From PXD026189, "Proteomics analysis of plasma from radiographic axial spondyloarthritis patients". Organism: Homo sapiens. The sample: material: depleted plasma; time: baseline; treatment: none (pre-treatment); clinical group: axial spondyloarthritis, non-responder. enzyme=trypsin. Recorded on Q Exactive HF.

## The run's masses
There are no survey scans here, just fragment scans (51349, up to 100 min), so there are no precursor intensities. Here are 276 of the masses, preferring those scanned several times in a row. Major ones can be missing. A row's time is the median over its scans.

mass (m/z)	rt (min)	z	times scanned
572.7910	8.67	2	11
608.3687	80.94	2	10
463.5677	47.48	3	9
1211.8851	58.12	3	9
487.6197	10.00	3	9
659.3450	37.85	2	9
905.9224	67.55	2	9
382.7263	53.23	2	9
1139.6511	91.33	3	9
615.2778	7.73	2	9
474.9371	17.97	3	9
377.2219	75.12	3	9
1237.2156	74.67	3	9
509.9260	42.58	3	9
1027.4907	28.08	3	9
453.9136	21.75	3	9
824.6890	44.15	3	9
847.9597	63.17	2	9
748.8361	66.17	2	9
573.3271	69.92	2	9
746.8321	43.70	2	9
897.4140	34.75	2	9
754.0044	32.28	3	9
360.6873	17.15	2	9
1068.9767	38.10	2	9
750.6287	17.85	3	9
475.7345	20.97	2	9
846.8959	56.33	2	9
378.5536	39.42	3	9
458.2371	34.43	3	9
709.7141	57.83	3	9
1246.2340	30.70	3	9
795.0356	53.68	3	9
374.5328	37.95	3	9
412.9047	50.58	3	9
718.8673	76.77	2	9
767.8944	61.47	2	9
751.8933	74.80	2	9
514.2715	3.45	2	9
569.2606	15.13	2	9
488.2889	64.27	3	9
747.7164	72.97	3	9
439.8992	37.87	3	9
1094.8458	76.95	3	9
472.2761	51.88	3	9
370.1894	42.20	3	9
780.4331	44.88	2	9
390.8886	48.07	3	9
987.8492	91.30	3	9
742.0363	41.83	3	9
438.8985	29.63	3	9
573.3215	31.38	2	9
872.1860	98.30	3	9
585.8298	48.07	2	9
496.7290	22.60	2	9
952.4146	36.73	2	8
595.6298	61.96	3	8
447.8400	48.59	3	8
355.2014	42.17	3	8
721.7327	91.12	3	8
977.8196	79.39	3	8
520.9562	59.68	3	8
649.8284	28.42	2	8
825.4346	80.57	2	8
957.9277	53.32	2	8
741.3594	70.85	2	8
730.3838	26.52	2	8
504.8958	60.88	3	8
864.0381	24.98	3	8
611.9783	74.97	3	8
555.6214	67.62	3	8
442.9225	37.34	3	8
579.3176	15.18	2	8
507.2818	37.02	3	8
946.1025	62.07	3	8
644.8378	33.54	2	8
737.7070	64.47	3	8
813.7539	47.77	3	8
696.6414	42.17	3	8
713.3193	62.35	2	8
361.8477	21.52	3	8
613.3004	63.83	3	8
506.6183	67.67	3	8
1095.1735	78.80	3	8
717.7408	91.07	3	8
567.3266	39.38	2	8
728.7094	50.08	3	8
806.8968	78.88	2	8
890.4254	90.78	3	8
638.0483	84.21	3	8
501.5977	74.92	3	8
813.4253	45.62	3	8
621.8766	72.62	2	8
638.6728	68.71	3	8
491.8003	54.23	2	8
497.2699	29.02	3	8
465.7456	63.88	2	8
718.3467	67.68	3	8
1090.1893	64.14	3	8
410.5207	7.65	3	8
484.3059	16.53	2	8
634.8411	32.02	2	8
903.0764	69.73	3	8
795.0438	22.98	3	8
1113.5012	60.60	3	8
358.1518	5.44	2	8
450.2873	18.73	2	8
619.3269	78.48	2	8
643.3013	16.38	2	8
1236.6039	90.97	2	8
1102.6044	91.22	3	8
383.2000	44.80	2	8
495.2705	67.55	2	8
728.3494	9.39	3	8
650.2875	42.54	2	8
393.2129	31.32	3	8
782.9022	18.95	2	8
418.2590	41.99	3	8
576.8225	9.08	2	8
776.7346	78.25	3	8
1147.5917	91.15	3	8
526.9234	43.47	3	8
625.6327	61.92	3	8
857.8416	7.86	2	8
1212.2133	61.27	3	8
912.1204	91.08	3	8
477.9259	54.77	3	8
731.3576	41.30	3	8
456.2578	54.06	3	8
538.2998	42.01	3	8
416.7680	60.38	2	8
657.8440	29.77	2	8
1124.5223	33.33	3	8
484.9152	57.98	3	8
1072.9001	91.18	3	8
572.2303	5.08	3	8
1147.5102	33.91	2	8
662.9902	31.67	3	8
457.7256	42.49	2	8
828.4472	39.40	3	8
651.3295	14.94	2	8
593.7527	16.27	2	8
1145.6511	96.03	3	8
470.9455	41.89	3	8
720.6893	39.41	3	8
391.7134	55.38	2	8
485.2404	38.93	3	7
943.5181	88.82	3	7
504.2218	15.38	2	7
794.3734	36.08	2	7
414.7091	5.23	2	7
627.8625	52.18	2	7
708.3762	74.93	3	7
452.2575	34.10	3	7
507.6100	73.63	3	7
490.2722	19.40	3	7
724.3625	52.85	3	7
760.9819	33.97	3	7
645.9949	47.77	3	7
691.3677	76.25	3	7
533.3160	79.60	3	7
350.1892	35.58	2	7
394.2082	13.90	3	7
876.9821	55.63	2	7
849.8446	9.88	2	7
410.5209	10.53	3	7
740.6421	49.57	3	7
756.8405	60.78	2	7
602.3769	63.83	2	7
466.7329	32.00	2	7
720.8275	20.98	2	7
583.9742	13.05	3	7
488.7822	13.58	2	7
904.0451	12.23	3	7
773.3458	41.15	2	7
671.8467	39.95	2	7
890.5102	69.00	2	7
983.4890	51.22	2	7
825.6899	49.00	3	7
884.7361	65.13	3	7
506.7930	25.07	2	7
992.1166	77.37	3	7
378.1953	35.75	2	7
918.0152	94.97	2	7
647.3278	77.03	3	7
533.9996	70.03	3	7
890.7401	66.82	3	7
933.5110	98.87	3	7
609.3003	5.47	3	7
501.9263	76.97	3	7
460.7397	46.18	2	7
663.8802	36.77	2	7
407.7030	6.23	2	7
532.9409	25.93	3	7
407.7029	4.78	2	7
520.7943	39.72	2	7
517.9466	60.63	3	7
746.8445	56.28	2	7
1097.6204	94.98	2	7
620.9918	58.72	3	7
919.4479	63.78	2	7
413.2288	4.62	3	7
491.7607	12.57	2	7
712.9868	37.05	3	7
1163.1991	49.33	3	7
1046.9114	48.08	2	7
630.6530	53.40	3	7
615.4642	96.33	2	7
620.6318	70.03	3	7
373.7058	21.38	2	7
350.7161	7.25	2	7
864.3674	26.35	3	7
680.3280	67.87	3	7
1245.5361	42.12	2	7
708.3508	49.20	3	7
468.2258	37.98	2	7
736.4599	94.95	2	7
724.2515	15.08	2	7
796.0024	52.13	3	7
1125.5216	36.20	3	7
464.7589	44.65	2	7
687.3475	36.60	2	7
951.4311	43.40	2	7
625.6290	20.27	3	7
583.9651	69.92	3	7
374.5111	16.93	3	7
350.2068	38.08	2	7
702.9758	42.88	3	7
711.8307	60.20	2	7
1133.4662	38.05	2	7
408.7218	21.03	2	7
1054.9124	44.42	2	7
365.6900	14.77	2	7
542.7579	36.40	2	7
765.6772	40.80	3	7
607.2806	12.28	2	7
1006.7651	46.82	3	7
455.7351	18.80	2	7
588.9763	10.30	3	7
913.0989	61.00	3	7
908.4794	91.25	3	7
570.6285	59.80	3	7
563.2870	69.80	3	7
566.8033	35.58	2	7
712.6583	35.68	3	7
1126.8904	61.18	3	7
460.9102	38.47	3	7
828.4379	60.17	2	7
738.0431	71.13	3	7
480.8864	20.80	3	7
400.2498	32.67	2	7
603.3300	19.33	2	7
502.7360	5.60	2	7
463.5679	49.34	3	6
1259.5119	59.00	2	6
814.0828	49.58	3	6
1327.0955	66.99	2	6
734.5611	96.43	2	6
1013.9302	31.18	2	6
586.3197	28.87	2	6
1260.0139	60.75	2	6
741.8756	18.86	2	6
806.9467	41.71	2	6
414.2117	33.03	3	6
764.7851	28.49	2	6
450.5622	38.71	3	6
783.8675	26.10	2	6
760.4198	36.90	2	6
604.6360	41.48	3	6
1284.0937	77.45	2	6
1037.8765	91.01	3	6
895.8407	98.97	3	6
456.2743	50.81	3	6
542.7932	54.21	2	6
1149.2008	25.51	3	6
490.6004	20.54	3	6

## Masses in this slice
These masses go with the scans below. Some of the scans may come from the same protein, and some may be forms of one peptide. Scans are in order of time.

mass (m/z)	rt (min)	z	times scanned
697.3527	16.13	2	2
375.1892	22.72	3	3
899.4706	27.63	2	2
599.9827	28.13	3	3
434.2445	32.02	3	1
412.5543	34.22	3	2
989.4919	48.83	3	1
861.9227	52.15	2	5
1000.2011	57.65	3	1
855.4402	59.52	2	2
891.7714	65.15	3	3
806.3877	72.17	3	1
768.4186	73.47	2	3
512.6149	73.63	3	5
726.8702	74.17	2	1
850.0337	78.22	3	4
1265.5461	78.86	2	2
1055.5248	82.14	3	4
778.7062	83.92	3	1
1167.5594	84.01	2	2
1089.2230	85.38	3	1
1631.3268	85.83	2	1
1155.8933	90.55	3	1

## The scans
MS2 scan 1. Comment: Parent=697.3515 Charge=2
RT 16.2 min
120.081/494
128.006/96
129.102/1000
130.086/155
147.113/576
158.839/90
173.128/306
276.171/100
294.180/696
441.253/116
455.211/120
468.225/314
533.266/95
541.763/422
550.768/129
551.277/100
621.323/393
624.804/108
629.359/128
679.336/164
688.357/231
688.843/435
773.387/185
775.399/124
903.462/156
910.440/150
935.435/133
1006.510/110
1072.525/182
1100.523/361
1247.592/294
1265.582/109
Fragment annotation:
y1 +K: 147.113
y2 +F: 294.180
y3 +F: 441.253
y7: 773.387
y8 +H: 910.440
b5: 621.323
b10: 1100.523
b10++: 550.768
b11 +F: 1247.592
y1-H2O: 129.102
y1-NH3: 130.086
y2-H2O: 276.171
b9-H2O: 935.435
b9-H2O++: 468.225
b10-H2O++: 541.763
a10: 1072.525
precursor-H2O++: 688.357
precursor-NH3++: 688.843
immonium F: 120.081
ID: NRNVHSGSTFFK
Confidence: probable, 90%

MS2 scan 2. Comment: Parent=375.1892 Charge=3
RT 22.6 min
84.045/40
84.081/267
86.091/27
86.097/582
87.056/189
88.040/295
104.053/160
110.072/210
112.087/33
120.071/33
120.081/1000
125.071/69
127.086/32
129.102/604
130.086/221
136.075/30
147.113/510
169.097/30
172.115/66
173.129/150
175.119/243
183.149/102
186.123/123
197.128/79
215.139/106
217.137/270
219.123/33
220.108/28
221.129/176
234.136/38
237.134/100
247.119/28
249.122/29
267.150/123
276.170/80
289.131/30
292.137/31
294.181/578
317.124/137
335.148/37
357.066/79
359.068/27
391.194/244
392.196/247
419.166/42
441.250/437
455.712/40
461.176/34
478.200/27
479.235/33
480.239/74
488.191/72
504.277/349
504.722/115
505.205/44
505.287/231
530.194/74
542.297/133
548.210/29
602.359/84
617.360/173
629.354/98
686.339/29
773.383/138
Compared with scan 1, the neutral mass is about 270.14 Da lighter. Shared peaks include that scan's y1, y2, y3 and y7.
Fragment annotation:
y1 +K: 147.113
y2 +F: 294.181
y3 +F: 441.250
y3++: 221.129
y4 +T: 542.297
y7 +SGS: 773.383
y1-H2O: 129.102
y1-NH3: 130.086
y2-H2O: 276.170
b5-NH3: 478.200
a1: 87.056
a2: 186.123
immonium K-NH3: 84.081
immonium H: 110.072
immonium F: 120.081
ID: NVHSGSTFFK
Confidence: confident, 99%

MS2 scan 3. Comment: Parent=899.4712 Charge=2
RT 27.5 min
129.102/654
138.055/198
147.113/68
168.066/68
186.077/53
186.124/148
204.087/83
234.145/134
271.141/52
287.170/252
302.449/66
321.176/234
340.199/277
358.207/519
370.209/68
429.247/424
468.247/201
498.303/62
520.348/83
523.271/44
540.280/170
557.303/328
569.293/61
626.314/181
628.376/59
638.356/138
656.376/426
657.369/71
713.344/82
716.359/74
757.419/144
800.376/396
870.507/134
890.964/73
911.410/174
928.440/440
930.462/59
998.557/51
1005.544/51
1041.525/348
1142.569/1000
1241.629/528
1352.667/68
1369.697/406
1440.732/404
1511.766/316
Fragment annotation:
y1 +K: 147.113
y2 +S: 234.145
y3 +S: 321.176
y4 +F: 468.247
y5 +T: 569.293
y6 +G: 626.314
y7 +S: 713.344
y8 +S: 800.376
y9 +Q: 928.440
y10 +I: 1041.525
y11 +T: 1142.569
y12 +V: 1241.629
y13 +Q: 1369.697
y14 +A: 1440.732
y15 +A: 1511.766
b3 +TGK: 287.170
b4 +A: 358.207
b5 +A: 429.247
b6 +Q: 557.303
b7 +V: 656.376
b8 +T: 757.419
b9 +I: 870.507
b10 +Q: 998.557
y1-H2O: 129.102
y9-NH3: 911.410
y13-NH3: 1352.667
b4-H2O: 340.199
b6-NH3: 540.280
b7-H2O: 638.356
a7: 628.376
precursor-NH3++: 890.964
GK internal: 186.124
AAQ internal: 271.141
AAQV internal: 370.209
ID: TGKAAQVTIQSSGTFSSK
Confidence: confident, 99%

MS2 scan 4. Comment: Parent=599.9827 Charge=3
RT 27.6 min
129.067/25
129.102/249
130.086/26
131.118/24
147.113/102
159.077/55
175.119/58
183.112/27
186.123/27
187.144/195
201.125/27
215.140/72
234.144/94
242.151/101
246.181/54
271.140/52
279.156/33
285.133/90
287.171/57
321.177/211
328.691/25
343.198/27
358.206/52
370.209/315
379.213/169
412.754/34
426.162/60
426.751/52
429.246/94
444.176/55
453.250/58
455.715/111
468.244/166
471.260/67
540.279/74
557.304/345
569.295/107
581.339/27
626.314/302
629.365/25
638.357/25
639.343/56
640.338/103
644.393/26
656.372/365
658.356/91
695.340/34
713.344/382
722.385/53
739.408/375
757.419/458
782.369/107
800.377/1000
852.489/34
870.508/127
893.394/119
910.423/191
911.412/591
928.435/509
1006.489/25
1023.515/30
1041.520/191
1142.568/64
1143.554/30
The same neutral mass as scan 3, at another charge and at about the same time. Recurring here: scan 3's y4, y5, y6, y7, y8, y9, y10 and y11.
Fragment annotation:
y1 +K: 147.113
y2 +S: 234.144
y3 +S: 321.177
y4 +F: 468.244
y5 +T: 569.295
y6 +G: 626.314
y7 +S: 713.344
y8 +S: 800.377
y9 +Q: 928.435
y10 +I: 1041.520
y11 +T: 1142.568
b2 +TG: 159.077
b3 +K: 287.171
b4 +A: 358.206
b5 +A: 429.246
b6 +Q: 557.304
b6++: 279.156
b7 +V: 656.372
b7++: 328.691
b8 +T: 757.419
b8++: 379.213
b9 +I: 870.508
y1-H2O: 129.102
y1-NH3: 130.086
y7-H2O: 695.340
y8-H2O: 782.369
y9-H2O: 910.423
y9-NH3: 911.412
y9-H2O++: 455.715
y10-H2O: 1023.515
b6-NH3: 540.279
b7-H2O: 638.357
b7-NH3: 639.343
b8-H2O: 739.408
b8-H2O++: 370.209
b9-H2O: 852.489
b9-H2O++: 426.751
VT-H2O internal: 183.112
GK internal: 186.123
TI-CO internal: 187.144
VT internal: 201.125
TI internal: 215.140
IQ internal: 242.151
AAQ internal: 271.140
TIQ internal: 343.198
ID: TGKAAQVTIQSSGTFSSK
Confidence: confident, 99%

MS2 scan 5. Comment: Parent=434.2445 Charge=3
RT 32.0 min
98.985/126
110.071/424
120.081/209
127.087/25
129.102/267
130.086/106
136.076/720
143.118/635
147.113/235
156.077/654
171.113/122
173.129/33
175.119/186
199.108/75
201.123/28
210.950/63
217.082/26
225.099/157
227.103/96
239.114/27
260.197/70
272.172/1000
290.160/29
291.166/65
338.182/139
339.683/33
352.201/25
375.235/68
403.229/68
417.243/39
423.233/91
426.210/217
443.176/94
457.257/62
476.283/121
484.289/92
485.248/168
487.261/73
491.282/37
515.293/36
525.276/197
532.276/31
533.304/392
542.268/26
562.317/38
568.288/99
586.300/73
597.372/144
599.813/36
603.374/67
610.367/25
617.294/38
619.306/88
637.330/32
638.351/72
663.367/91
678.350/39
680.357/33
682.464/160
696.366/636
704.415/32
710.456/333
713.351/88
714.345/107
Fragment annotation:
y1 +K: 147.113
y3 +SG: 291.166
y5 +TV: 491.282
y6 +A: 562.317
y7 +T: 663.367
b4: 426.210
b5 +V: 525.276
y1-H2O: 129.102
y1-NH3: 130.086
y10-NH3++: 487.261
ID: RGPDVLTATVSGK
Confidence: probable, 90%

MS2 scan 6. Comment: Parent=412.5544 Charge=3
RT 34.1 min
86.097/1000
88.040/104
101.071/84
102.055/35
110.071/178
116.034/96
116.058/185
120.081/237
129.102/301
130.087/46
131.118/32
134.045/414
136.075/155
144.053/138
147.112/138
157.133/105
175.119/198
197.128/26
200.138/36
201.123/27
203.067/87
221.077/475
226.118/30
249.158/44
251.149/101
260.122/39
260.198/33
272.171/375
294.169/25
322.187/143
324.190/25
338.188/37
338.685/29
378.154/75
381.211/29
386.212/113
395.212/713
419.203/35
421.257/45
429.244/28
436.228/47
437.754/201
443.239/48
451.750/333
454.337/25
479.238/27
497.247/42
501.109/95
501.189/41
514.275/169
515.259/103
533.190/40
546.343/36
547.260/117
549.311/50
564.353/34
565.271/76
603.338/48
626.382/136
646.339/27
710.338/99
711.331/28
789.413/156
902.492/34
Fragment annotation:
y1 +D: 134.045
y2 +S: 221.077
b2 +HR: 294.169
b4 +QG: 479.238
b6++ +PV: 338.188
b7 +N: 789.413
b7++: 395.212
b8 +L: 902.492
b8++: 451.750
y1-H2O: 116.034
y2-H2O: 203.067
b8-NH3++: 443.239
PV internal: 197.128
LS internal: 201.123
immonium L/I: 86.097
immonium D: 88.040
immonium Q: 101.071
immonium H: 110.071
ID: HRQGPVNLLSD
Confidence: confident, 99%

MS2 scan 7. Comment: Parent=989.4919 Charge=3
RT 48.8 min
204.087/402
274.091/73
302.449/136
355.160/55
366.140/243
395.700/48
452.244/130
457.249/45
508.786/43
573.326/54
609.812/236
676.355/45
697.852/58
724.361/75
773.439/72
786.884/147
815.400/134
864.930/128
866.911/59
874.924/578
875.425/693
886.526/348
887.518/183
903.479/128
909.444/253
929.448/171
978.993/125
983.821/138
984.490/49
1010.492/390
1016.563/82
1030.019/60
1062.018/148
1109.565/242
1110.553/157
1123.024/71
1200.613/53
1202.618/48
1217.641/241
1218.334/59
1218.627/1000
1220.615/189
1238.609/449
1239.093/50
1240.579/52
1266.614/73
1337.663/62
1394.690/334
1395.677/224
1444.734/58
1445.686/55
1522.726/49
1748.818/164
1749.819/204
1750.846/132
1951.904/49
Fragment annotation:
y5: 724.361
y7 +GQ: 909.444
y8 +T: 1010.492
y9 +V: 1109.565
y10 +E: 1238.609
y11 +V: 1337.663
y12 +G: 1394.690
y12++: 697.852
y13 +Q: 1522.726
y15 +PE: 1748.818
y15++: 874.924
b6: 676.355
b7++ +N: 395.700
b8 +L: 903.479
b8++: 452.244
b9 +L: 1016.563
b9++: 508.786
b11 +SD: 1218.627
b11++: 609.812
b13 +PE: 1444.734
b14++ +Q: 786.884
b15++ +G: 815.400
b16++ +V: 864.930
b17++ +E: 929.448
b18++ +V: 978.993
y10-H2O: 1220.615
b11-H2O: 1200.613
precursor-NH3+++: 983.821
PEQ internal: 355.160
y15++ isotope: 875.425
y15 isotope: 1749.819
ID: HRQ[+0.9840]GPVNLLSDPEQGVEVTGQYEREK
Confidence: probable, 85%

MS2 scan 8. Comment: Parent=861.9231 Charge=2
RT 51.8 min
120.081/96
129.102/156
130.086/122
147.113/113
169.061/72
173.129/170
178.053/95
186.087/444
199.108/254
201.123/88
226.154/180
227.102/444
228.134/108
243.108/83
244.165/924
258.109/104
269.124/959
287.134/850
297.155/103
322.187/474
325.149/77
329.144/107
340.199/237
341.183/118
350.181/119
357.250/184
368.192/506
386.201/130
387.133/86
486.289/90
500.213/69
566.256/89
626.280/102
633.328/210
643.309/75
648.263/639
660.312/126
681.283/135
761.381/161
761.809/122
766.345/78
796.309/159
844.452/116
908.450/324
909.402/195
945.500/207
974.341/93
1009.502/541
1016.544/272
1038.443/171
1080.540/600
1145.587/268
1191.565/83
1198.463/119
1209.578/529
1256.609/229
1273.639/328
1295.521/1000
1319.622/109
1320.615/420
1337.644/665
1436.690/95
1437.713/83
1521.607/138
Fragment annotation:
y1 +K: 147.113
y2 +P: 244.165
y3 +L: 357.250
y4 +E: 486.289
y5 +M[+15.9949]: 633.328
y6 +Q: 761.381
y7 +F: 908.450
y8 +T: 1009.502
y9 +A: 1080.540
y10 +E: 1209.578
y11 +Q: 1337.644
y12 +V: 1436.690
b2 +AN: 186.087
b3 +T: 287.134
b4 +V: 386.201
b6 +QE: 643.309
y1-H2O: 129.102
y1-NH3: 130.086
y2-H2O: 226.154
y7-CH4SO: 844.452
y8-CH4SO: 945.500
y9-CH4SO: 1016.544
y10-CH4SO: 1145.587
y10-H2O: 1191.565
y11-CH4SO: 1273.639
y11-H2O: 1319.622
y11-NH3: 1320.615
y11-H2O++: 660.312
b2-NH3: 169.061
b3-H2O: 269.124
b4-H2O: 368.192
b6-NH3: 626.280
TV-CO internal: 173.129
TV internal: 201.123
VQ internal: 228.134
QE internal: 258.109
QEA internal: 329.144
immonium F: 120.081
ID: ANTVQEATFQM[+15.9949]ELPK
Confidence: confident, 99%

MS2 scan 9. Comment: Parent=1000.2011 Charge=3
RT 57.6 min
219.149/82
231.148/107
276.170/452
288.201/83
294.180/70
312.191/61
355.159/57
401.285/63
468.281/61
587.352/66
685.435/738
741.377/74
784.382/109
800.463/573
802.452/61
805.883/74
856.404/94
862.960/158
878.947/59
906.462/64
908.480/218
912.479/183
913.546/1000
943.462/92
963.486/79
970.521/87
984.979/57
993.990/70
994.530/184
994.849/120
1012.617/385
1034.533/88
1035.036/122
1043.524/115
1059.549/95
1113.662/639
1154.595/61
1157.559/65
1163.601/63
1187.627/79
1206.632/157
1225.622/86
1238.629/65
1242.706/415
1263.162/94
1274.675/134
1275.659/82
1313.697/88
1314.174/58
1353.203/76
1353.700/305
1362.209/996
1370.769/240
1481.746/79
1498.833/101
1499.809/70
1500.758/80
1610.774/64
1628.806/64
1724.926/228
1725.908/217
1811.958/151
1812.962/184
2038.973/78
Fragment annotation:
y2 +IR: 288.201
y3 +I: 401.285
y6 +GNL: 685.435
y7 +D: 800.463
y8 +L: 913.546
y9 +V: 1012.617
y10 +T: 1113.662
y11 +E: 1242.706
y12 +Q: 1370.769
y13 +Q: 1498.833
y15 +PE: 1724.926
y15++: 862.960
y16 +S: 1811.958
y16++: 906.462
y17++ +K: 970.521
y18++ +Q[+0.9840]: 1035.036
y21++ +SQQ: 1206.632
y22++ +L: 1263.162
y23++ +T: 1313.697
y24++ +P: 1362.209
y24+++: 908.480
b2 +FK: 276.170
b5 +PTL: 587.352
b5++: 294.180
b7 +SQ: 802.452
b9 +QQ[+0.9840]: 1059.549
b10 +K: 1187.627
b11 +S: 1274.675
b13 +PE: 1500.758
b14 +Q: 1628.806
b15++ +Q: 878.947
b16++ +E: 943.462
b17++ +T: 993.990
b18++ +V: 1043.524
b20++ +LD: 1157.559
y20-NH3++: 1154.595
y24-H2O++: 1353.203
b8-H2O: 912.479
b12-H2O: 1353.700
b17-H2O++: 984.979
b18-H2O++: 1034.533
precursor-NH3+++: 994.530
PTL internal: 312.191
PEQ internal: 355.159
y16 isotope: 1812.962
ID: FKPTLSQQQ[+0.9840]KSPEQQETVLDGNLIIR
Confidence: likely, 75%
Other candidates: FKPTLSQQ[+0.9840]QKSPEQQETVLDGNLIIR [unlikely, 20%]

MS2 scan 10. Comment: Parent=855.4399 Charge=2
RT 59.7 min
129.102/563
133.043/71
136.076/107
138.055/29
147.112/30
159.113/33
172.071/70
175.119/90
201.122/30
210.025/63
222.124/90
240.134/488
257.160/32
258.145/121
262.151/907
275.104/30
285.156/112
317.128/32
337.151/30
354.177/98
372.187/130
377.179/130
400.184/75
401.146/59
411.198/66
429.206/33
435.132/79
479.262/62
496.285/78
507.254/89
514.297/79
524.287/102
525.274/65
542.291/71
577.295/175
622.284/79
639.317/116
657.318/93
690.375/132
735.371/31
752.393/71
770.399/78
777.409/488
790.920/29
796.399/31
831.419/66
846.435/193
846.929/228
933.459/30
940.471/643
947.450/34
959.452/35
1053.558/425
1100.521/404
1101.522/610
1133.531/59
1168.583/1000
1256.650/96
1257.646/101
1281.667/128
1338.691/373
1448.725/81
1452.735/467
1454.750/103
Fragment annotation:
y1 +R: 175.119
y2 +S: 262.151
y3 +D: 377.179
y5 +TV: 577.295
y6 +L: 690.375
y7 +S: 777.409
y8 +Y: 940.471
y9 +I: 1053.558
y10 +D: 1168.583
y11 +I: 1281.667
y12 +G: 1338.691
y13 +N: 1452.735
y14++ +K: 790.920
b2 +EK: 258.145
b3 +N: 372.187
b4 +G: 429.206
b5 +I: 542.291
b6 +D: 657.318
b7 +I: 770.399
b8 +Y: 933.459
b13: 1448.725
b2-H2O: 240.134
b3-H2O: 354.177
b4-H2O: 411.198
b5-H2O: 524.287
b6-H2O: 639.317
b7-H2O: 752.393
a5: 514.297
precursor-H2O++: 846.435
precursor-NH3++: 846.929
NG internal: 172.071
SL internal: 201.122
NGI internal: 285.156
NGID internal: 400.184
immonium Y: 136.076
ID: EKNGIDIYSLTVDSR
Confidence: confident, 99%

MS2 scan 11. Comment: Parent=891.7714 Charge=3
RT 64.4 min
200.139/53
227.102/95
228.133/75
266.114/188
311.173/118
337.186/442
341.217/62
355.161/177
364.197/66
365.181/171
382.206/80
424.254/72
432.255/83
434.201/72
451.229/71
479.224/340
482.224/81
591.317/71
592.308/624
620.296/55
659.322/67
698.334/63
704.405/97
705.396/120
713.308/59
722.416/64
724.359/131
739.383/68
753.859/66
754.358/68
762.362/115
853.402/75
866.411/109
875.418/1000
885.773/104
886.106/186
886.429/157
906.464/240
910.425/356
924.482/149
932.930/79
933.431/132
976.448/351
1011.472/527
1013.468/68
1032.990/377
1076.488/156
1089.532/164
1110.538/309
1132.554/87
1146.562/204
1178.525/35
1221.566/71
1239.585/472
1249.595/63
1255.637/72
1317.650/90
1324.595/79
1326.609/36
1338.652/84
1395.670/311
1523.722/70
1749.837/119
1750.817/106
Fragment annotation:
y3 +REK: 432.255
y5 +YE: 724.359
y6 +Q[+0.9840]: 853.402
y7 +G: 910.425
y8 +T: 1011.472
y9 +V: 1110.538
y10 +E: 1239.585
y10++: 620.296
y11 +V: 1338.652
y12 +G: 1395.670
y12++: 698.334
y13 +Q: 1523.722
y13++: 762.362
y15 +PE: 1749.837
y15++: 875.418
y16++ +D: 932.930
y17++ +S: 976.448
y18++ +L: 1032.990
y19++ +L: 1089.532
y20++ +N: 1146.562
b4: 382.206
b7 +NLL: 722.416
b9 +SD: 924.482
y10-H2O: 1221.566
y13-NH3++: 753.859
y15-H2O++: 866.411
b3-NH3: 266.114
b4-H2O: 364.197
b4-NH3: 365.181
b5-NH3: 479.224
b6-H2O: 591.317
b6-NH3: 592.308
b7-H2O: 704.405
b7-NH3: 705.396
b9-H2O: 906.464
b11-H2O: 1132.554
b13-H2O: 1317.650
precursor-H2O+++: 885.773
precursor-NH3+++: 886.106
NL-CO internal: 200.139
PE internal: 227.102
NL internal: 228.133
PVN internal: 311.173
NLL internal: 341.217
PEQ internal: 355.161
PVNL internal: 424.254
y13-NH3++ isotope: 754.358
y16++ isotope: 933.431
ID: QGPVNLLSDPEQGVEVTGQ[+0.9840]YEREK
Confidence: confident, 99%

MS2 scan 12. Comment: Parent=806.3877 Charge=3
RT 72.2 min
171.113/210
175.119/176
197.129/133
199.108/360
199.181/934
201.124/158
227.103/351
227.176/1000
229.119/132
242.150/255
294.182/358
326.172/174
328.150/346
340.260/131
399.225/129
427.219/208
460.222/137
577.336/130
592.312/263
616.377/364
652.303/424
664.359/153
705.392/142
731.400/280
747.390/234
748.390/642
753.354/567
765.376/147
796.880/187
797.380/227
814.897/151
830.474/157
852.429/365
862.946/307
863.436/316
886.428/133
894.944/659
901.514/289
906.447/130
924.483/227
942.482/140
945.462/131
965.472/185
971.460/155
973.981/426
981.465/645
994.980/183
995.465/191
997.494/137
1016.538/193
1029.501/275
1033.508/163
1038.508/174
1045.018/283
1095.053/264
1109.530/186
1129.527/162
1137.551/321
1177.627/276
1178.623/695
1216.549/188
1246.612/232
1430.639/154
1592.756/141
Fragment annotation:
y1 +R: 175.119
y5: 652.303
y6 +T: 753.354
y7 +V: 852.429
y8 +E: 981.465
y10 +GV: 1137.551
b6-H2O: 592.312
b7-H2O: 705.392
ID: Q[+0.9840]GPVNLLSDPEQ[+0.9840]GVEVTGQYER
Confidence: unlikely, 35%
Other candidates: QGPVN[+0.9840]LLSDPEQ[+0.9840]GVEVTGQYER [unlikely, 25%]; QGPVNLLSDPEQ[+0.9840]GVEVTGQYER isolated at M+1 [unlikely, 15%]; QGPVN[+0.9840]LLSDPEQGVEVTGQYER isolated at M+1 [unlikely, 10%]

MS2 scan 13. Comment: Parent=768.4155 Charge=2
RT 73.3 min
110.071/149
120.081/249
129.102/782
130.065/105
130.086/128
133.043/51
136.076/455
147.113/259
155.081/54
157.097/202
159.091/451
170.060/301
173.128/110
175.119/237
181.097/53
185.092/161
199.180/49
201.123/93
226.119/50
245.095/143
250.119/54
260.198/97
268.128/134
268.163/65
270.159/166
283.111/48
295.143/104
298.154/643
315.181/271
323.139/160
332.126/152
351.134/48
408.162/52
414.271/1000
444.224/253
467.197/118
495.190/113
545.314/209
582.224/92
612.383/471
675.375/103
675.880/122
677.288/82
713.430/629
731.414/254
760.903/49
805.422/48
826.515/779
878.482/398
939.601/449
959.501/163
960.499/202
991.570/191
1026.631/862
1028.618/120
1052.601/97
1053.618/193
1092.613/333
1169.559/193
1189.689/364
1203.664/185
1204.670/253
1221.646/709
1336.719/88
Fragment annotation:
y1 +K: 147.113
y2 +L: 260.198
y4 +PG: 414.271
y5 +M: 545.314
y7 +SV: 731.414
y8 +F: 878.482
y9 +L: 991.570
y10 +T: 1092.613
y11 +E: 1221.646
y12++ +K: 675.375
b2 +WK: 315.181
b3 +E: 444.224
b6 +TLF: 805.422
y1-H2O: 129.102
y1-NH3: 130.086
b2-NH3: 298.154
immonium F: 120.081
immonium W: 159.091
y12++ isotope: 675.880
ID: WKETLFSVMPGLK
Confidence: confident, 99%

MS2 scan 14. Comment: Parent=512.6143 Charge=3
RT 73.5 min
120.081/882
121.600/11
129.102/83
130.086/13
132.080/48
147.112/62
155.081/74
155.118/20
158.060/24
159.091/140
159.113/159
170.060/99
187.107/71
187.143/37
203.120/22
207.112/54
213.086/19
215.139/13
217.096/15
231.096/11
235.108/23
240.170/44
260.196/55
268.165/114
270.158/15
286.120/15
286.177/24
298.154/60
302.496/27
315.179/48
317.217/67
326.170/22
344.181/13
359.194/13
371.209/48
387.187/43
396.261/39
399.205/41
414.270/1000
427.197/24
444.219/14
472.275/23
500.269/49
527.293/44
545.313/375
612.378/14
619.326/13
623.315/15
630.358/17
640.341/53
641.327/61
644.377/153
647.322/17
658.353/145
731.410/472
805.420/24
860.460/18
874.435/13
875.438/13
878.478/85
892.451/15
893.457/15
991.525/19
The same neutral mass as scan 13, in a different charge state and at about the same time. Recurring here: scan 13's b3, b6, y1, y2, y4, y5, y7 and y8.
Fragment annotation:
y1 +K: 147.112
y2 +L: 260.196
y3 +G: 317.217
y3++: 159.113
y4 +P: 414.270
y5 +M: 545.313
y6 +V: 644.377
y7 +S: 731.410
y8 +F: 878.478
b2 +WK: 315.179
b3 +E: 444.219
b5 +TL: 658.353
b6 +F: 805.420
b7 +S: 892.451
b8 +V: 991.525
y1-H2O: 129.102
y1-NH3: 130.086
y4-H2O: 396.261
y8-H2O: 860.460
b2-NH3: 298.154
b3-NH3: 427.197
b5-H2O: 640.341
b5-NH3: 641.327
b7-H2O: 874.435
a5: 630.358
PG internal: 155.081
SV internal: 187.107
TL-CO internal: 187.143
FS-CO internal: 207.112
ET-H2O internal: 213.086
TL internal: 215.139
FS-H2O internal: 217.096
ET internal: 231.096
FS internal: 235.108
PGL internal: 268.165
MPG internal: 286.120
ETL-H2O internal: 326.170
ETL internal: 344.181
MPGL internal: 399.205
KETL internal: 472.275
immonium F: 120.081
immonium W: 159.091
b7-H2O isotope: 875.438
b7 isotope: 893.457
ID: WKETLFSVMPGLK
Confidence: confident, 99%

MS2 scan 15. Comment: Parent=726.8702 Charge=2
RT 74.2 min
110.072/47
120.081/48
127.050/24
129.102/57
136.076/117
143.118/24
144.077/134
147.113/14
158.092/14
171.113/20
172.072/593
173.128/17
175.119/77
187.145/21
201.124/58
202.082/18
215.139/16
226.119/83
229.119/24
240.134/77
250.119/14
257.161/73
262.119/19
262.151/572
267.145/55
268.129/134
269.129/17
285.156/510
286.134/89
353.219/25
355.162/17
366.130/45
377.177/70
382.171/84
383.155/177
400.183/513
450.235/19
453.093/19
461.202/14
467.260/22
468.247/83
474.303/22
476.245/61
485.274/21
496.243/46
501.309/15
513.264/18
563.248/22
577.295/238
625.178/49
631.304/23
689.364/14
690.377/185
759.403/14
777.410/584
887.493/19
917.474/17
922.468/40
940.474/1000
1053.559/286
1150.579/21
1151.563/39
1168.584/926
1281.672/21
Against scan 10, the neutral mass is about 257.14 Da lighter. Shared peaks include that scan's y3, y5, y6, y7, y8, y9, y10 and y11. Shifted by that mass: scan 10's b4 to 172.072 (b2 here), b5 to 285.156 (b3 here), b6 to 400.183 (b4 here), b7 to 513.264 (b5 here).
Fragment annotation:
y1 +R: 175.119
y2 +S: 262.151
y3 +D: 377.177
y4 +V: 476.245
y5 +T: 577.295
y6 +L: 690.377
y7 +S: 777.410
y8 +Y: 940.474
y9 +I: 1053.559
y10 +D: 1168.584
y11 +I: 1281.672
b2 +NG: 172.072
b3 +I: 285.156
b4 +D: 400.183
b5 +I: 513.264
y1-NH3: 158.092
y7-H2O: 759.403
y8-H2O: 922.468
y10-H2O: 1150.579
y10-NH3: 1151.563
b3-H2O: 267.145
b3-NH3: 268.129
b4-H2O: 382.171
b4-NH3: 383.155
b5-NH3: 496.243
a2: 144.077
a3: 257.161
a5: 485.274
GI-CO internal: 143.118
GI internal: 171.113
SL-CO internal: 173.128
LT-CO internal: 187.145
SL internal: 201.124
LT internal: 215.139
ID internal: 229.119
immonium Y: 136.076
ID: NGIDIYSLTVDSR
Confidence: confident, 99%

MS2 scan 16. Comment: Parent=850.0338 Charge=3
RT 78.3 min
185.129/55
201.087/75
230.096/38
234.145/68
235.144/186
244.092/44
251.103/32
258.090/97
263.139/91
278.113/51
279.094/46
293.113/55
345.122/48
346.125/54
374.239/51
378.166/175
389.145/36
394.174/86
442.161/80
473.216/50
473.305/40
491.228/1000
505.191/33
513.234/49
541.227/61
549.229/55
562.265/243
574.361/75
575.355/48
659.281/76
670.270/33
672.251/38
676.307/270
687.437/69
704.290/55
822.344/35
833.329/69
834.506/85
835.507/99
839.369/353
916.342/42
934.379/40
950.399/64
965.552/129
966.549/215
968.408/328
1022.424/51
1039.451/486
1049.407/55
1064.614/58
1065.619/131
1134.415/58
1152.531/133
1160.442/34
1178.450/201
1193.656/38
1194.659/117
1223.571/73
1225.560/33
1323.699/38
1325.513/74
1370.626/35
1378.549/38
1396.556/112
Fragment annotation:
y2 +SK: 234.145
y3 +C[+57.0215]: 394.174
y4 +P: 491.228
y5 +A: 562.265
y6 +N: 676.307
y7 +Y: 839.369
y8 +E: 968.408
y9 +A: 1039.451
y10 +I: 1152.531
y11 +A: 1223.571
y12 +F: 1370.626
b2 +VY: 263.139
b3 +D: 378.166
b4 +Y: 541.227
b5 +Y: 704.290
b6 +E: 833.329
b7 +T: 934.379
b8 +D: 1049.407
b9 +E: 1178.450
b10 +F: 1325.513
b11 +A: 1396.556
y4-H2O: 473.216
y6-NH3: 659.281
y7-NH3: 822.344
y8-H2O: 950.399
y9-NH3: 1022.424
b9-H2O: 1160.442
b11-H2O: 1378.549
a2: 235.144
a4: 513.234
AI internal: 185.129
AE internal: 201.087
PC[+57.0215]-CO internal: 230.096
YD-CO internal: 251.103
PC[+57.0215] internal: 258.090
YN internal: 278.113
YD internal: 279.094
YE internal: 293.113
PC[+57.0215]S internal: 345.122
ETD internal: 346.125
YDY internal: 442.161
ID: VYDYYETDEFAIAEYNAPC[+57.0215]SK
Confidence: confident, 99%

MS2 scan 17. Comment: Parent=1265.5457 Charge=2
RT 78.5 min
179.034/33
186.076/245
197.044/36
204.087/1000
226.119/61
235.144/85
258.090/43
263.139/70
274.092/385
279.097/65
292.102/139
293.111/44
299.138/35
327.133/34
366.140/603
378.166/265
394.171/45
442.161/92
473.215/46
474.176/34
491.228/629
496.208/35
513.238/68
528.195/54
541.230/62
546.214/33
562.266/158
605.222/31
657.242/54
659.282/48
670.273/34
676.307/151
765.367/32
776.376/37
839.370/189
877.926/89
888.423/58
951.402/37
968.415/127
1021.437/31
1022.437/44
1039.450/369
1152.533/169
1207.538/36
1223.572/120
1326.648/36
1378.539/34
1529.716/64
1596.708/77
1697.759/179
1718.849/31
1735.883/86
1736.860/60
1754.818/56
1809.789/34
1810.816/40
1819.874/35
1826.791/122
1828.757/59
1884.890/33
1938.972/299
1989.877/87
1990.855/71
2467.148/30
Relative to scan 16, the neutral mass is about 18.00 Da lighter. Shared peaks include scan 16's y4, y5, y6, y7, y8, y9, y10 and y11. Moved by the same mass: that scan's b11 to 1378.539.
Fragment annotation:
y3 +C[+57.0215]SK: 394.171
y4 +P: 491.228
y5 +A: 562.266
y6 +N: 676.307
y7 +Y: 839.370
y8 +E: 968.415
y9 +A: 1039.450
y10 +I: 1152.533
y11 +A: 1223.572
y14 +D[-18.0106]EF: 1596.708
y15 +T: 1697.759
y16 +E: 1826.791
b2 +VY: 263.139
b3 +D: 378.166
b4 +Y: 541.230
b11: 1378.539
y4-H2O: 473.215
y6-NH3: 659.282
y9-H2O: 1021.437
a2: 235.144
a4: 513.238
PC[+57.0215] internal: 258.090
YD internal: 279.097
YE internal: 293.111
YY-CO internal: 299.138
YY internal: 327.133
YDY internal: 442.161
YDYY internal: 605.222
ID: VYDYYETD[-18.0106]EFAIAEYNAPC[+57.0215]SK
Confidence: possible, 55%
Other candidates: VYDYYETDE[-18.0106]FAIAEYNAPC[+57.0215]SK [unlikely, 30%]

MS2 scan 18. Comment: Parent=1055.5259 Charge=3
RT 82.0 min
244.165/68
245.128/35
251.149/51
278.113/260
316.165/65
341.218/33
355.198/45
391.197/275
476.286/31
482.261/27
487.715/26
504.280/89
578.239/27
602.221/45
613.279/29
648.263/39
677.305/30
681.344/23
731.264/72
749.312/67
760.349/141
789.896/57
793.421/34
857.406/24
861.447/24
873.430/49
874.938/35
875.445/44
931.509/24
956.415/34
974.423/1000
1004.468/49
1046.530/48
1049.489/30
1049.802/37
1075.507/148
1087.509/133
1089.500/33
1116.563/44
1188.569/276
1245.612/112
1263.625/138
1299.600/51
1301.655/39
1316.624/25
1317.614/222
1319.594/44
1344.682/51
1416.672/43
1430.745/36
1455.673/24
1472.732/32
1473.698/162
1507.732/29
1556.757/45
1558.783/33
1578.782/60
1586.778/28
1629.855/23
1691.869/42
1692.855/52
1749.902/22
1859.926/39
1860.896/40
Fragment annotation:
y2 +PK: 244.165
y5 +C[+57.0215]DE: 648.263
y6 +T: 749.312
y8 +PQ: 974.423
y8++: 487.715
y9 +L: 1087.509
y10 +T: 1188.569
y12 +VQ[+0.9840]: 1416.672
y13 +G: 1473.698
y14 +L: 1586.778
b2 +YN: 278.113
b3 +I: 391.197
b4 +L: 504.280
b9: 1116.563
b10 +F: 1263.625
b12 +PF: 1507.732
b13 +A: 1578.782
b13++: 789.896
b14 +L: 1691.869
b15++ +G: 874.938
y3-H2O: 355.198
y8-H2O: 956.415
y11-H2O: 1299.600
y13-H2O: 1455.673
b10-H2O: 1245.612
a4: 476.286
FP internal: 245.128
PFA internal: 316.165
NIL internal: 341.218
PQTC[+57.0215]D internal: 602.221
PEKEE internal: 613.279
PQTC[+57.0215]DE internal: 731.264
PEKEEF internal: 760.349
b15++ isotope: 875.445
ID: YNILPEKEEFPFALGVQ[+0.9840]TLPQTC[+57.0215]DEPK
Confidence: probable, 95%

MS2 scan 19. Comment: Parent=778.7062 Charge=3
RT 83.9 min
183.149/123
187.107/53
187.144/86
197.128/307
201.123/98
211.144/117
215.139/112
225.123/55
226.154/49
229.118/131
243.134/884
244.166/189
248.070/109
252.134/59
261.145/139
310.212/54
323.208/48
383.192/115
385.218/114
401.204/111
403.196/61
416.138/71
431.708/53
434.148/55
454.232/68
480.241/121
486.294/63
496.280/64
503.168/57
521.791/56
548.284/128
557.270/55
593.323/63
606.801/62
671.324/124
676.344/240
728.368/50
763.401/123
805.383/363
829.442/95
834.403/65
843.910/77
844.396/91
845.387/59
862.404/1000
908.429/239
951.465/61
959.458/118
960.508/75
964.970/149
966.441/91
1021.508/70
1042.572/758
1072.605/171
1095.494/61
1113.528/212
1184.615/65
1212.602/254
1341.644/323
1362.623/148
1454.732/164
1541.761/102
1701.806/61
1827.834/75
Fragment annotation:
y2 +EL: 261.145
b3 +RLD: 385.218
b4 +Y: 548.284
b5 +Q: 676.344
b6 +E: 805.383
b6++: 403.196
b7 +G: 862.404
b7++: 431.708
b8 +P: 959.458
b10 +PG: 1113.528
b10++: 557.270
b11 +V: 1212.602
b11++: 606.801
b12 +E: 1341.644
b12++: 671.324
b13 +I: 1454.732
b14 +S: 1541.761
b15 +C[+57.0215]: 1701.806
y2-H2O: 243.134
b7-H2O: 844.396
b7-NH3: 845.387
SV internal: 187.107
IS internal: 201.123
LD internal: 229.118
SC[+57.0215] internal: 248.070
GPP internal: 252.134
PGVE internal: 383.192
SC[+57.0215]W-H2O internal: 416.138
SC[+57.0215]W internal: 434.148
PGVEI internal: 496.280
ID: RLDYQEGPPGVEISC[+57.0215]WSVEL
Confidence: confident, 99%

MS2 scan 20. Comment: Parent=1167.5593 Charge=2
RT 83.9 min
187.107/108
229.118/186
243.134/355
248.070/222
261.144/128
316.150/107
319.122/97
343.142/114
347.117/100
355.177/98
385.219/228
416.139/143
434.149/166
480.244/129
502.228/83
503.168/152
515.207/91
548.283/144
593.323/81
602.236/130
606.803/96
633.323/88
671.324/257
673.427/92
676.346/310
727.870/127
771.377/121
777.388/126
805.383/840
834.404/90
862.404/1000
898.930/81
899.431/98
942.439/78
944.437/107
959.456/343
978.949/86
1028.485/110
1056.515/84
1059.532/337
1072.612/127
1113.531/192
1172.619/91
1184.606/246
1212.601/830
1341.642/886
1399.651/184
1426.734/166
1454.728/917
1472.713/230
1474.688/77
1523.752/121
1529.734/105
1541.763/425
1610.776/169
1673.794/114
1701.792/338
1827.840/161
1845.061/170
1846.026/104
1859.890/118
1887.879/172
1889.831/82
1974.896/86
The same neutral mass as scan 19, in a different charge state and at about the same time. Recurring here: that scan's b11, b11++, b12, b12++, b13, b14, b15 and y2.
Fragment annotation:
y2 +EL: 261.144
y5 +WSV: 633.323
y13: 1472.713
y14 +G: 1529.734
b3 +RLD: 385.219
b4 +Y: 548.283
b5 +Q: 676.346
b6 +E: 805.383
b7 +G: 862.404
b8 +P: 959.456
b9 +P: 1056.515
b10 +G: 1113.531
b11 +V: 1212.601
b11++: 606.803
b12 +E: 1341.642
b12++: 671.324
b13 +I: 1454.728
b13++: 727.870
b14 +S: 1541.763
b14++: 771.377
b15 +C[+57.0215]: 1701.792
b16 +W: 1887.879
b16++: 944.437
b17 +S: 1974.896
y2-H2O: 243.134
b8-NH3: 942.439
b14-H2O: 1523.752
b17-H2O++: 978.949
b18-H2O++: 1028.485
a6: 777.388
a11: 1184.606
a13: 1426.734
a15: 1673.794
SV internal: 187.107
LD internal: 229.118
SC[+57.0215] internal: 248.070
SVE internal: 316.150
C[+57.0215]W-CO internal: 319.122
C[+57.0215]W internal: 347.117
SC[+57.0215]W-H2O internal: 416.139
SC[+57.0215]W internal: 434.149
PPGVE internal: 480.244
WSVE internal: 502.228
ID: RLDYQEGPPGVEISC[+57.0215]WSVEL
Confidence: confident, 99%

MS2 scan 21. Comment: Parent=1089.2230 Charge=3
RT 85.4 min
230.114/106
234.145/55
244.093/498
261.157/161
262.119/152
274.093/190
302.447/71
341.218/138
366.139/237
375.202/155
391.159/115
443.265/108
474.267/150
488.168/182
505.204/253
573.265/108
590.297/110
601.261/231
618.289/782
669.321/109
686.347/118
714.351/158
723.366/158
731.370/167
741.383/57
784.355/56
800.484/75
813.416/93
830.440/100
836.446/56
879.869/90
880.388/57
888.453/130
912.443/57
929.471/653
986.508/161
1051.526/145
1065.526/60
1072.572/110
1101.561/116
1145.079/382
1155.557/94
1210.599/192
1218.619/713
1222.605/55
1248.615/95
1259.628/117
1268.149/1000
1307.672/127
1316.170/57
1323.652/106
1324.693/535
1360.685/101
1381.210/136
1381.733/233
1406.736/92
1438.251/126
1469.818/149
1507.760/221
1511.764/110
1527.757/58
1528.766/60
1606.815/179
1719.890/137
Fragment annotation:
y2 +NK: 261.157
y4 +NV: 474.267
y9: 929.471
y15++: 836.446
y18++ +ATQ: 986.508
y20++ +TE: 1101.561
y21++ +S: 1145.079
y22++ +F: 1218.619
y23++ +V: 1268.149
y24++ +I: 1324.693
y26++ +NL: 1438.251
b2 +DQ: 244.093
b3 +F: 391.159
b4 +N: 505.204
b5 +L: 618.289
b6 +I: 731.370
b7 +V: 830.440
y9-NH3: 912.443
y23-NH3++: 1259.628
y24-NH3++: 1316.170
b5-NH3: 601.261
b6-NH3: 714.351
b7-NH3: 813.416
b24-NH3++: 1323.652
a5: 590.297
TQ internal: 230.114
FN internal: 262.119
NLI internal: 341.218
FNL internal: 375.202
ID: DQFNLIVFSTEATQW[+3.9949]RPSLVPASAENVNK
Confidence: unlikely, 35%

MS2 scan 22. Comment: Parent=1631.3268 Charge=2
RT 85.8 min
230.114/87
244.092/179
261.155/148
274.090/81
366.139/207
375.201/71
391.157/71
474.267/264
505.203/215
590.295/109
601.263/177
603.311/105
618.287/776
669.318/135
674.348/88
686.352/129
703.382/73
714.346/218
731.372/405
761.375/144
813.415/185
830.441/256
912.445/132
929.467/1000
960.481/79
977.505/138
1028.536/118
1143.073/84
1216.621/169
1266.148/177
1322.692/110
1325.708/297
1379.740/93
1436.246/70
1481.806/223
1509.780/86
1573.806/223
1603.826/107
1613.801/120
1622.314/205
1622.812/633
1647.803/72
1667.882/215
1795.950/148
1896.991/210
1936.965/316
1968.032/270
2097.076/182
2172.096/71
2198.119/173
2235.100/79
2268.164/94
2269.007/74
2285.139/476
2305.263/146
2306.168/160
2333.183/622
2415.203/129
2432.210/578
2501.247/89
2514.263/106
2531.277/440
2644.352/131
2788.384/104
Fragment annotation:
y2 +NK: 261.155
y4 +NV: 474.267
y5 +E: 603.311
y6 +A: 674.348
y7 +S: 761.375
y9 +PA: 929.467
y10 +V: 1028.536
y13 +PSL: 1325.708
y14 +R: 1481.806
y15 +W: 1667.882
y16 +Q: 1795.950
y17 +T: 1896.991
y18 +A: 1968.032
y19 +E: 2097.076
y20 +T: 2198.119
y21 +S: 2285.139
y21++: 1143.073
y22 +F: 2432.210
y22++: 1216.621
y23 +V: 2531.277
y23++: 1266.148
y24 +I: 2644.352
y24++: 1322.692
y26++ +NL: 1436.246
y27++ +F: 1509.780
y28++ +Q: 1573.806
b2 +DQ: 244.092
b3 +F: 391.157
b4 +N: 505.203
b5 +L: 618.287
b6 +I: 731.372
b7 +V: 830.441
b8 +F: 977.505
b16: 1936.965
b20: 2333.183
b22 +PA: 2501.247
b25 +SAE: 2788.384
y9-NH3: 912.445
y22-NH3: 2415.203
y23-NH3: 2514.263
b5-NH3: 601.263
b6-NH3: 714.346
b7-NH3: 813.415
b8-NH3: 960.481
a5: 590.295
precursor-H2O++: 1622.314
precursor-NH3++: 1622.812
TQ internal: 230.114
FNL internal: 375.201
ID: DQFNLIVFSTEATQWRPSLVPASAENVNK
Confidence: confident, 99%

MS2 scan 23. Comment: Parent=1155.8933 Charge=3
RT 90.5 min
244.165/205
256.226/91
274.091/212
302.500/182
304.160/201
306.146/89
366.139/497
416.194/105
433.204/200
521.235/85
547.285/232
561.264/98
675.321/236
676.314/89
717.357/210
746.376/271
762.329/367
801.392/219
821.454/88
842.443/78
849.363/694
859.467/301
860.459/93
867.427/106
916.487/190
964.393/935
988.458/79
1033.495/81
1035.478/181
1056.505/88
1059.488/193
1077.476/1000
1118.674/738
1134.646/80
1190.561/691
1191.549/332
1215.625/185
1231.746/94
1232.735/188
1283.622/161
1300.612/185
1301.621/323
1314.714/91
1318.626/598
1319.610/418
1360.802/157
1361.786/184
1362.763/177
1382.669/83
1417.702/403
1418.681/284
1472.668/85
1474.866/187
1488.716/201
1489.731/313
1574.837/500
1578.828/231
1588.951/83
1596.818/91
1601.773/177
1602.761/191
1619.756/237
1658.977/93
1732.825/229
Fragment annotation:
y2 +ER: 304.160
y3 +E: 433.204
y4 +Q: 561.264
y6 +SN: 762.329
y7 +S: 849.363
y8 +D: 964.393
y9 +L: 1077.476
y10 +L: 1190.561
y11 +Q: 1318.626
y12 +V: 1417.702
y13 +A: 1488.716
y14 +M: 1619.756
b3 +SFA: 306.146
b6 +AGI: 547.285
b8 +QA: 746.376
b9 +L: 859.467
b10 +G: 916.487
b17: 1601.773
b18 +M: 1732.825
y9-H2O: 1059.488
y11-H2O: 1300.612
y11-NH3: 1301.621
y14-NH3: 1602.761
y14-H2O++: 801.392
b5-H2O: 416.194
b9-NH3: 842.443
y13 isotope: 1489.731
ID: SFAAGIQALGGTNINDAMLMAVQLLDSSNQEER isolated at M+1
Confidence: likely, 65%
Other candidates: SFAAGIQALGGTNIN[+0.9840]DAMLMAVQLLDSSNQEER [unlikely, 10%]; SFAAGIQALGGTN[+0.9840]INDAMLMAVQLLDSSNQEER [unlikely, 10%]

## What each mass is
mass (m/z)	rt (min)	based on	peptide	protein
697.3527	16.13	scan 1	NRNVHSGSTFFK	ITIH4
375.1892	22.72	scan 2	NVHSGSTFFK	ITIH4
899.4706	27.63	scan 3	TGKAAQVTIQSSGTFSSK	A2M
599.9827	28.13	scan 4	TGKAAQVTIQSSGTFSSK	A2M
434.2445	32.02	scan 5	RGPDVLTATVSGK	ITIH4
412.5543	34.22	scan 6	HRQGPVNLLSD	ITIH4
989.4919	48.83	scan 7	HRQ[+0.9840]GPVNLLSDPEQGVEVTGQYEREK	ITIH4
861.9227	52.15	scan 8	ANTVQEATFQM[+15.9949]ELPK	ITIH4
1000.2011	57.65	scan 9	FKPTLSQQQ[+0.9840]KSPEQQETVLDGNLIIR (site uncertain)	ITIH4
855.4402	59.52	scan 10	EKNGIDIYSLTVDSR	ITIH4
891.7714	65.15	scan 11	QGPVNLLSDPEQGVEVTGQ[+0.9840]YEREK	ITIH4
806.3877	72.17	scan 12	Q[+0.9840]GPVNLLSDPEQ[+0.9840]GVEVTGQYER (only a guess)	ITIH4, if the peptide is right
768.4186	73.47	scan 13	WKETLFSVMPGLK	ITIH4
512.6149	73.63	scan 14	WKETLFSVMPGLK	ITIH4
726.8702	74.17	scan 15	NGIDIYSLTVDSR	ITIH4
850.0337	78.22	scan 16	VYDYYETDEFAIAEYNAPC[+57.0215]SK	A2M
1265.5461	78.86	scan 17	VYDYYETD[-18.0106]EFAIAEYNAPC[+57.0215]SK (site uncertain)	A2M
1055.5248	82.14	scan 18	YNILPEKEEFPFALGVQ[+0.9840]TLPQTC[+57.0215]DEPK	A2M
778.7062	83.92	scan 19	RLDYQEGPPGVEISC[+57.0215]WSVEL	ITIH4
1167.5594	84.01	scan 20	RLDYQEGPPGVEISC[+57.0215]WSVEL	ITIH4
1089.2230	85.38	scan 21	DQFNLIVFSTEATQW[+3.9949]RPSLVPASAENVNK (only a guess)	ITIH4, if the peptide is right
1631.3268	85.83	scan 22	DQFNLIVFSTEATQWRPSLVPASAENVNK	ITIH4
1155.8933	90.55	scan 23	SFAAGIQALGGTNINDAMLMAVQLLDSSNQEER isolated at M+1 (modification uncertain)	ITIH4

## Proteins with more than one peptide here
- Scans 1, 2, 5, 6, 7, 8, 9, 10, 11, 13, 14, 15, 19, 20, 22 and 23: 14 peptides of Inter-alpha-trypsin inhibitor heavy chain H4 (ITIH4, Q14624). These scans cover residues 29-43, 61-75, 215-240, 308-336, 339-371, 500-512, 615-626, 752-777, 814-826 and 911-930 of its 930 residues. Scans 12 and 21 may belong here too.
- Scans 3, 4, 16, 17 and 18: 3 peptides of Alpha-2-macroglobulin (A2M, P01023). These scans cover residues 1272-1289, 1330-1356 and 1449-1469 of its 1474 residues.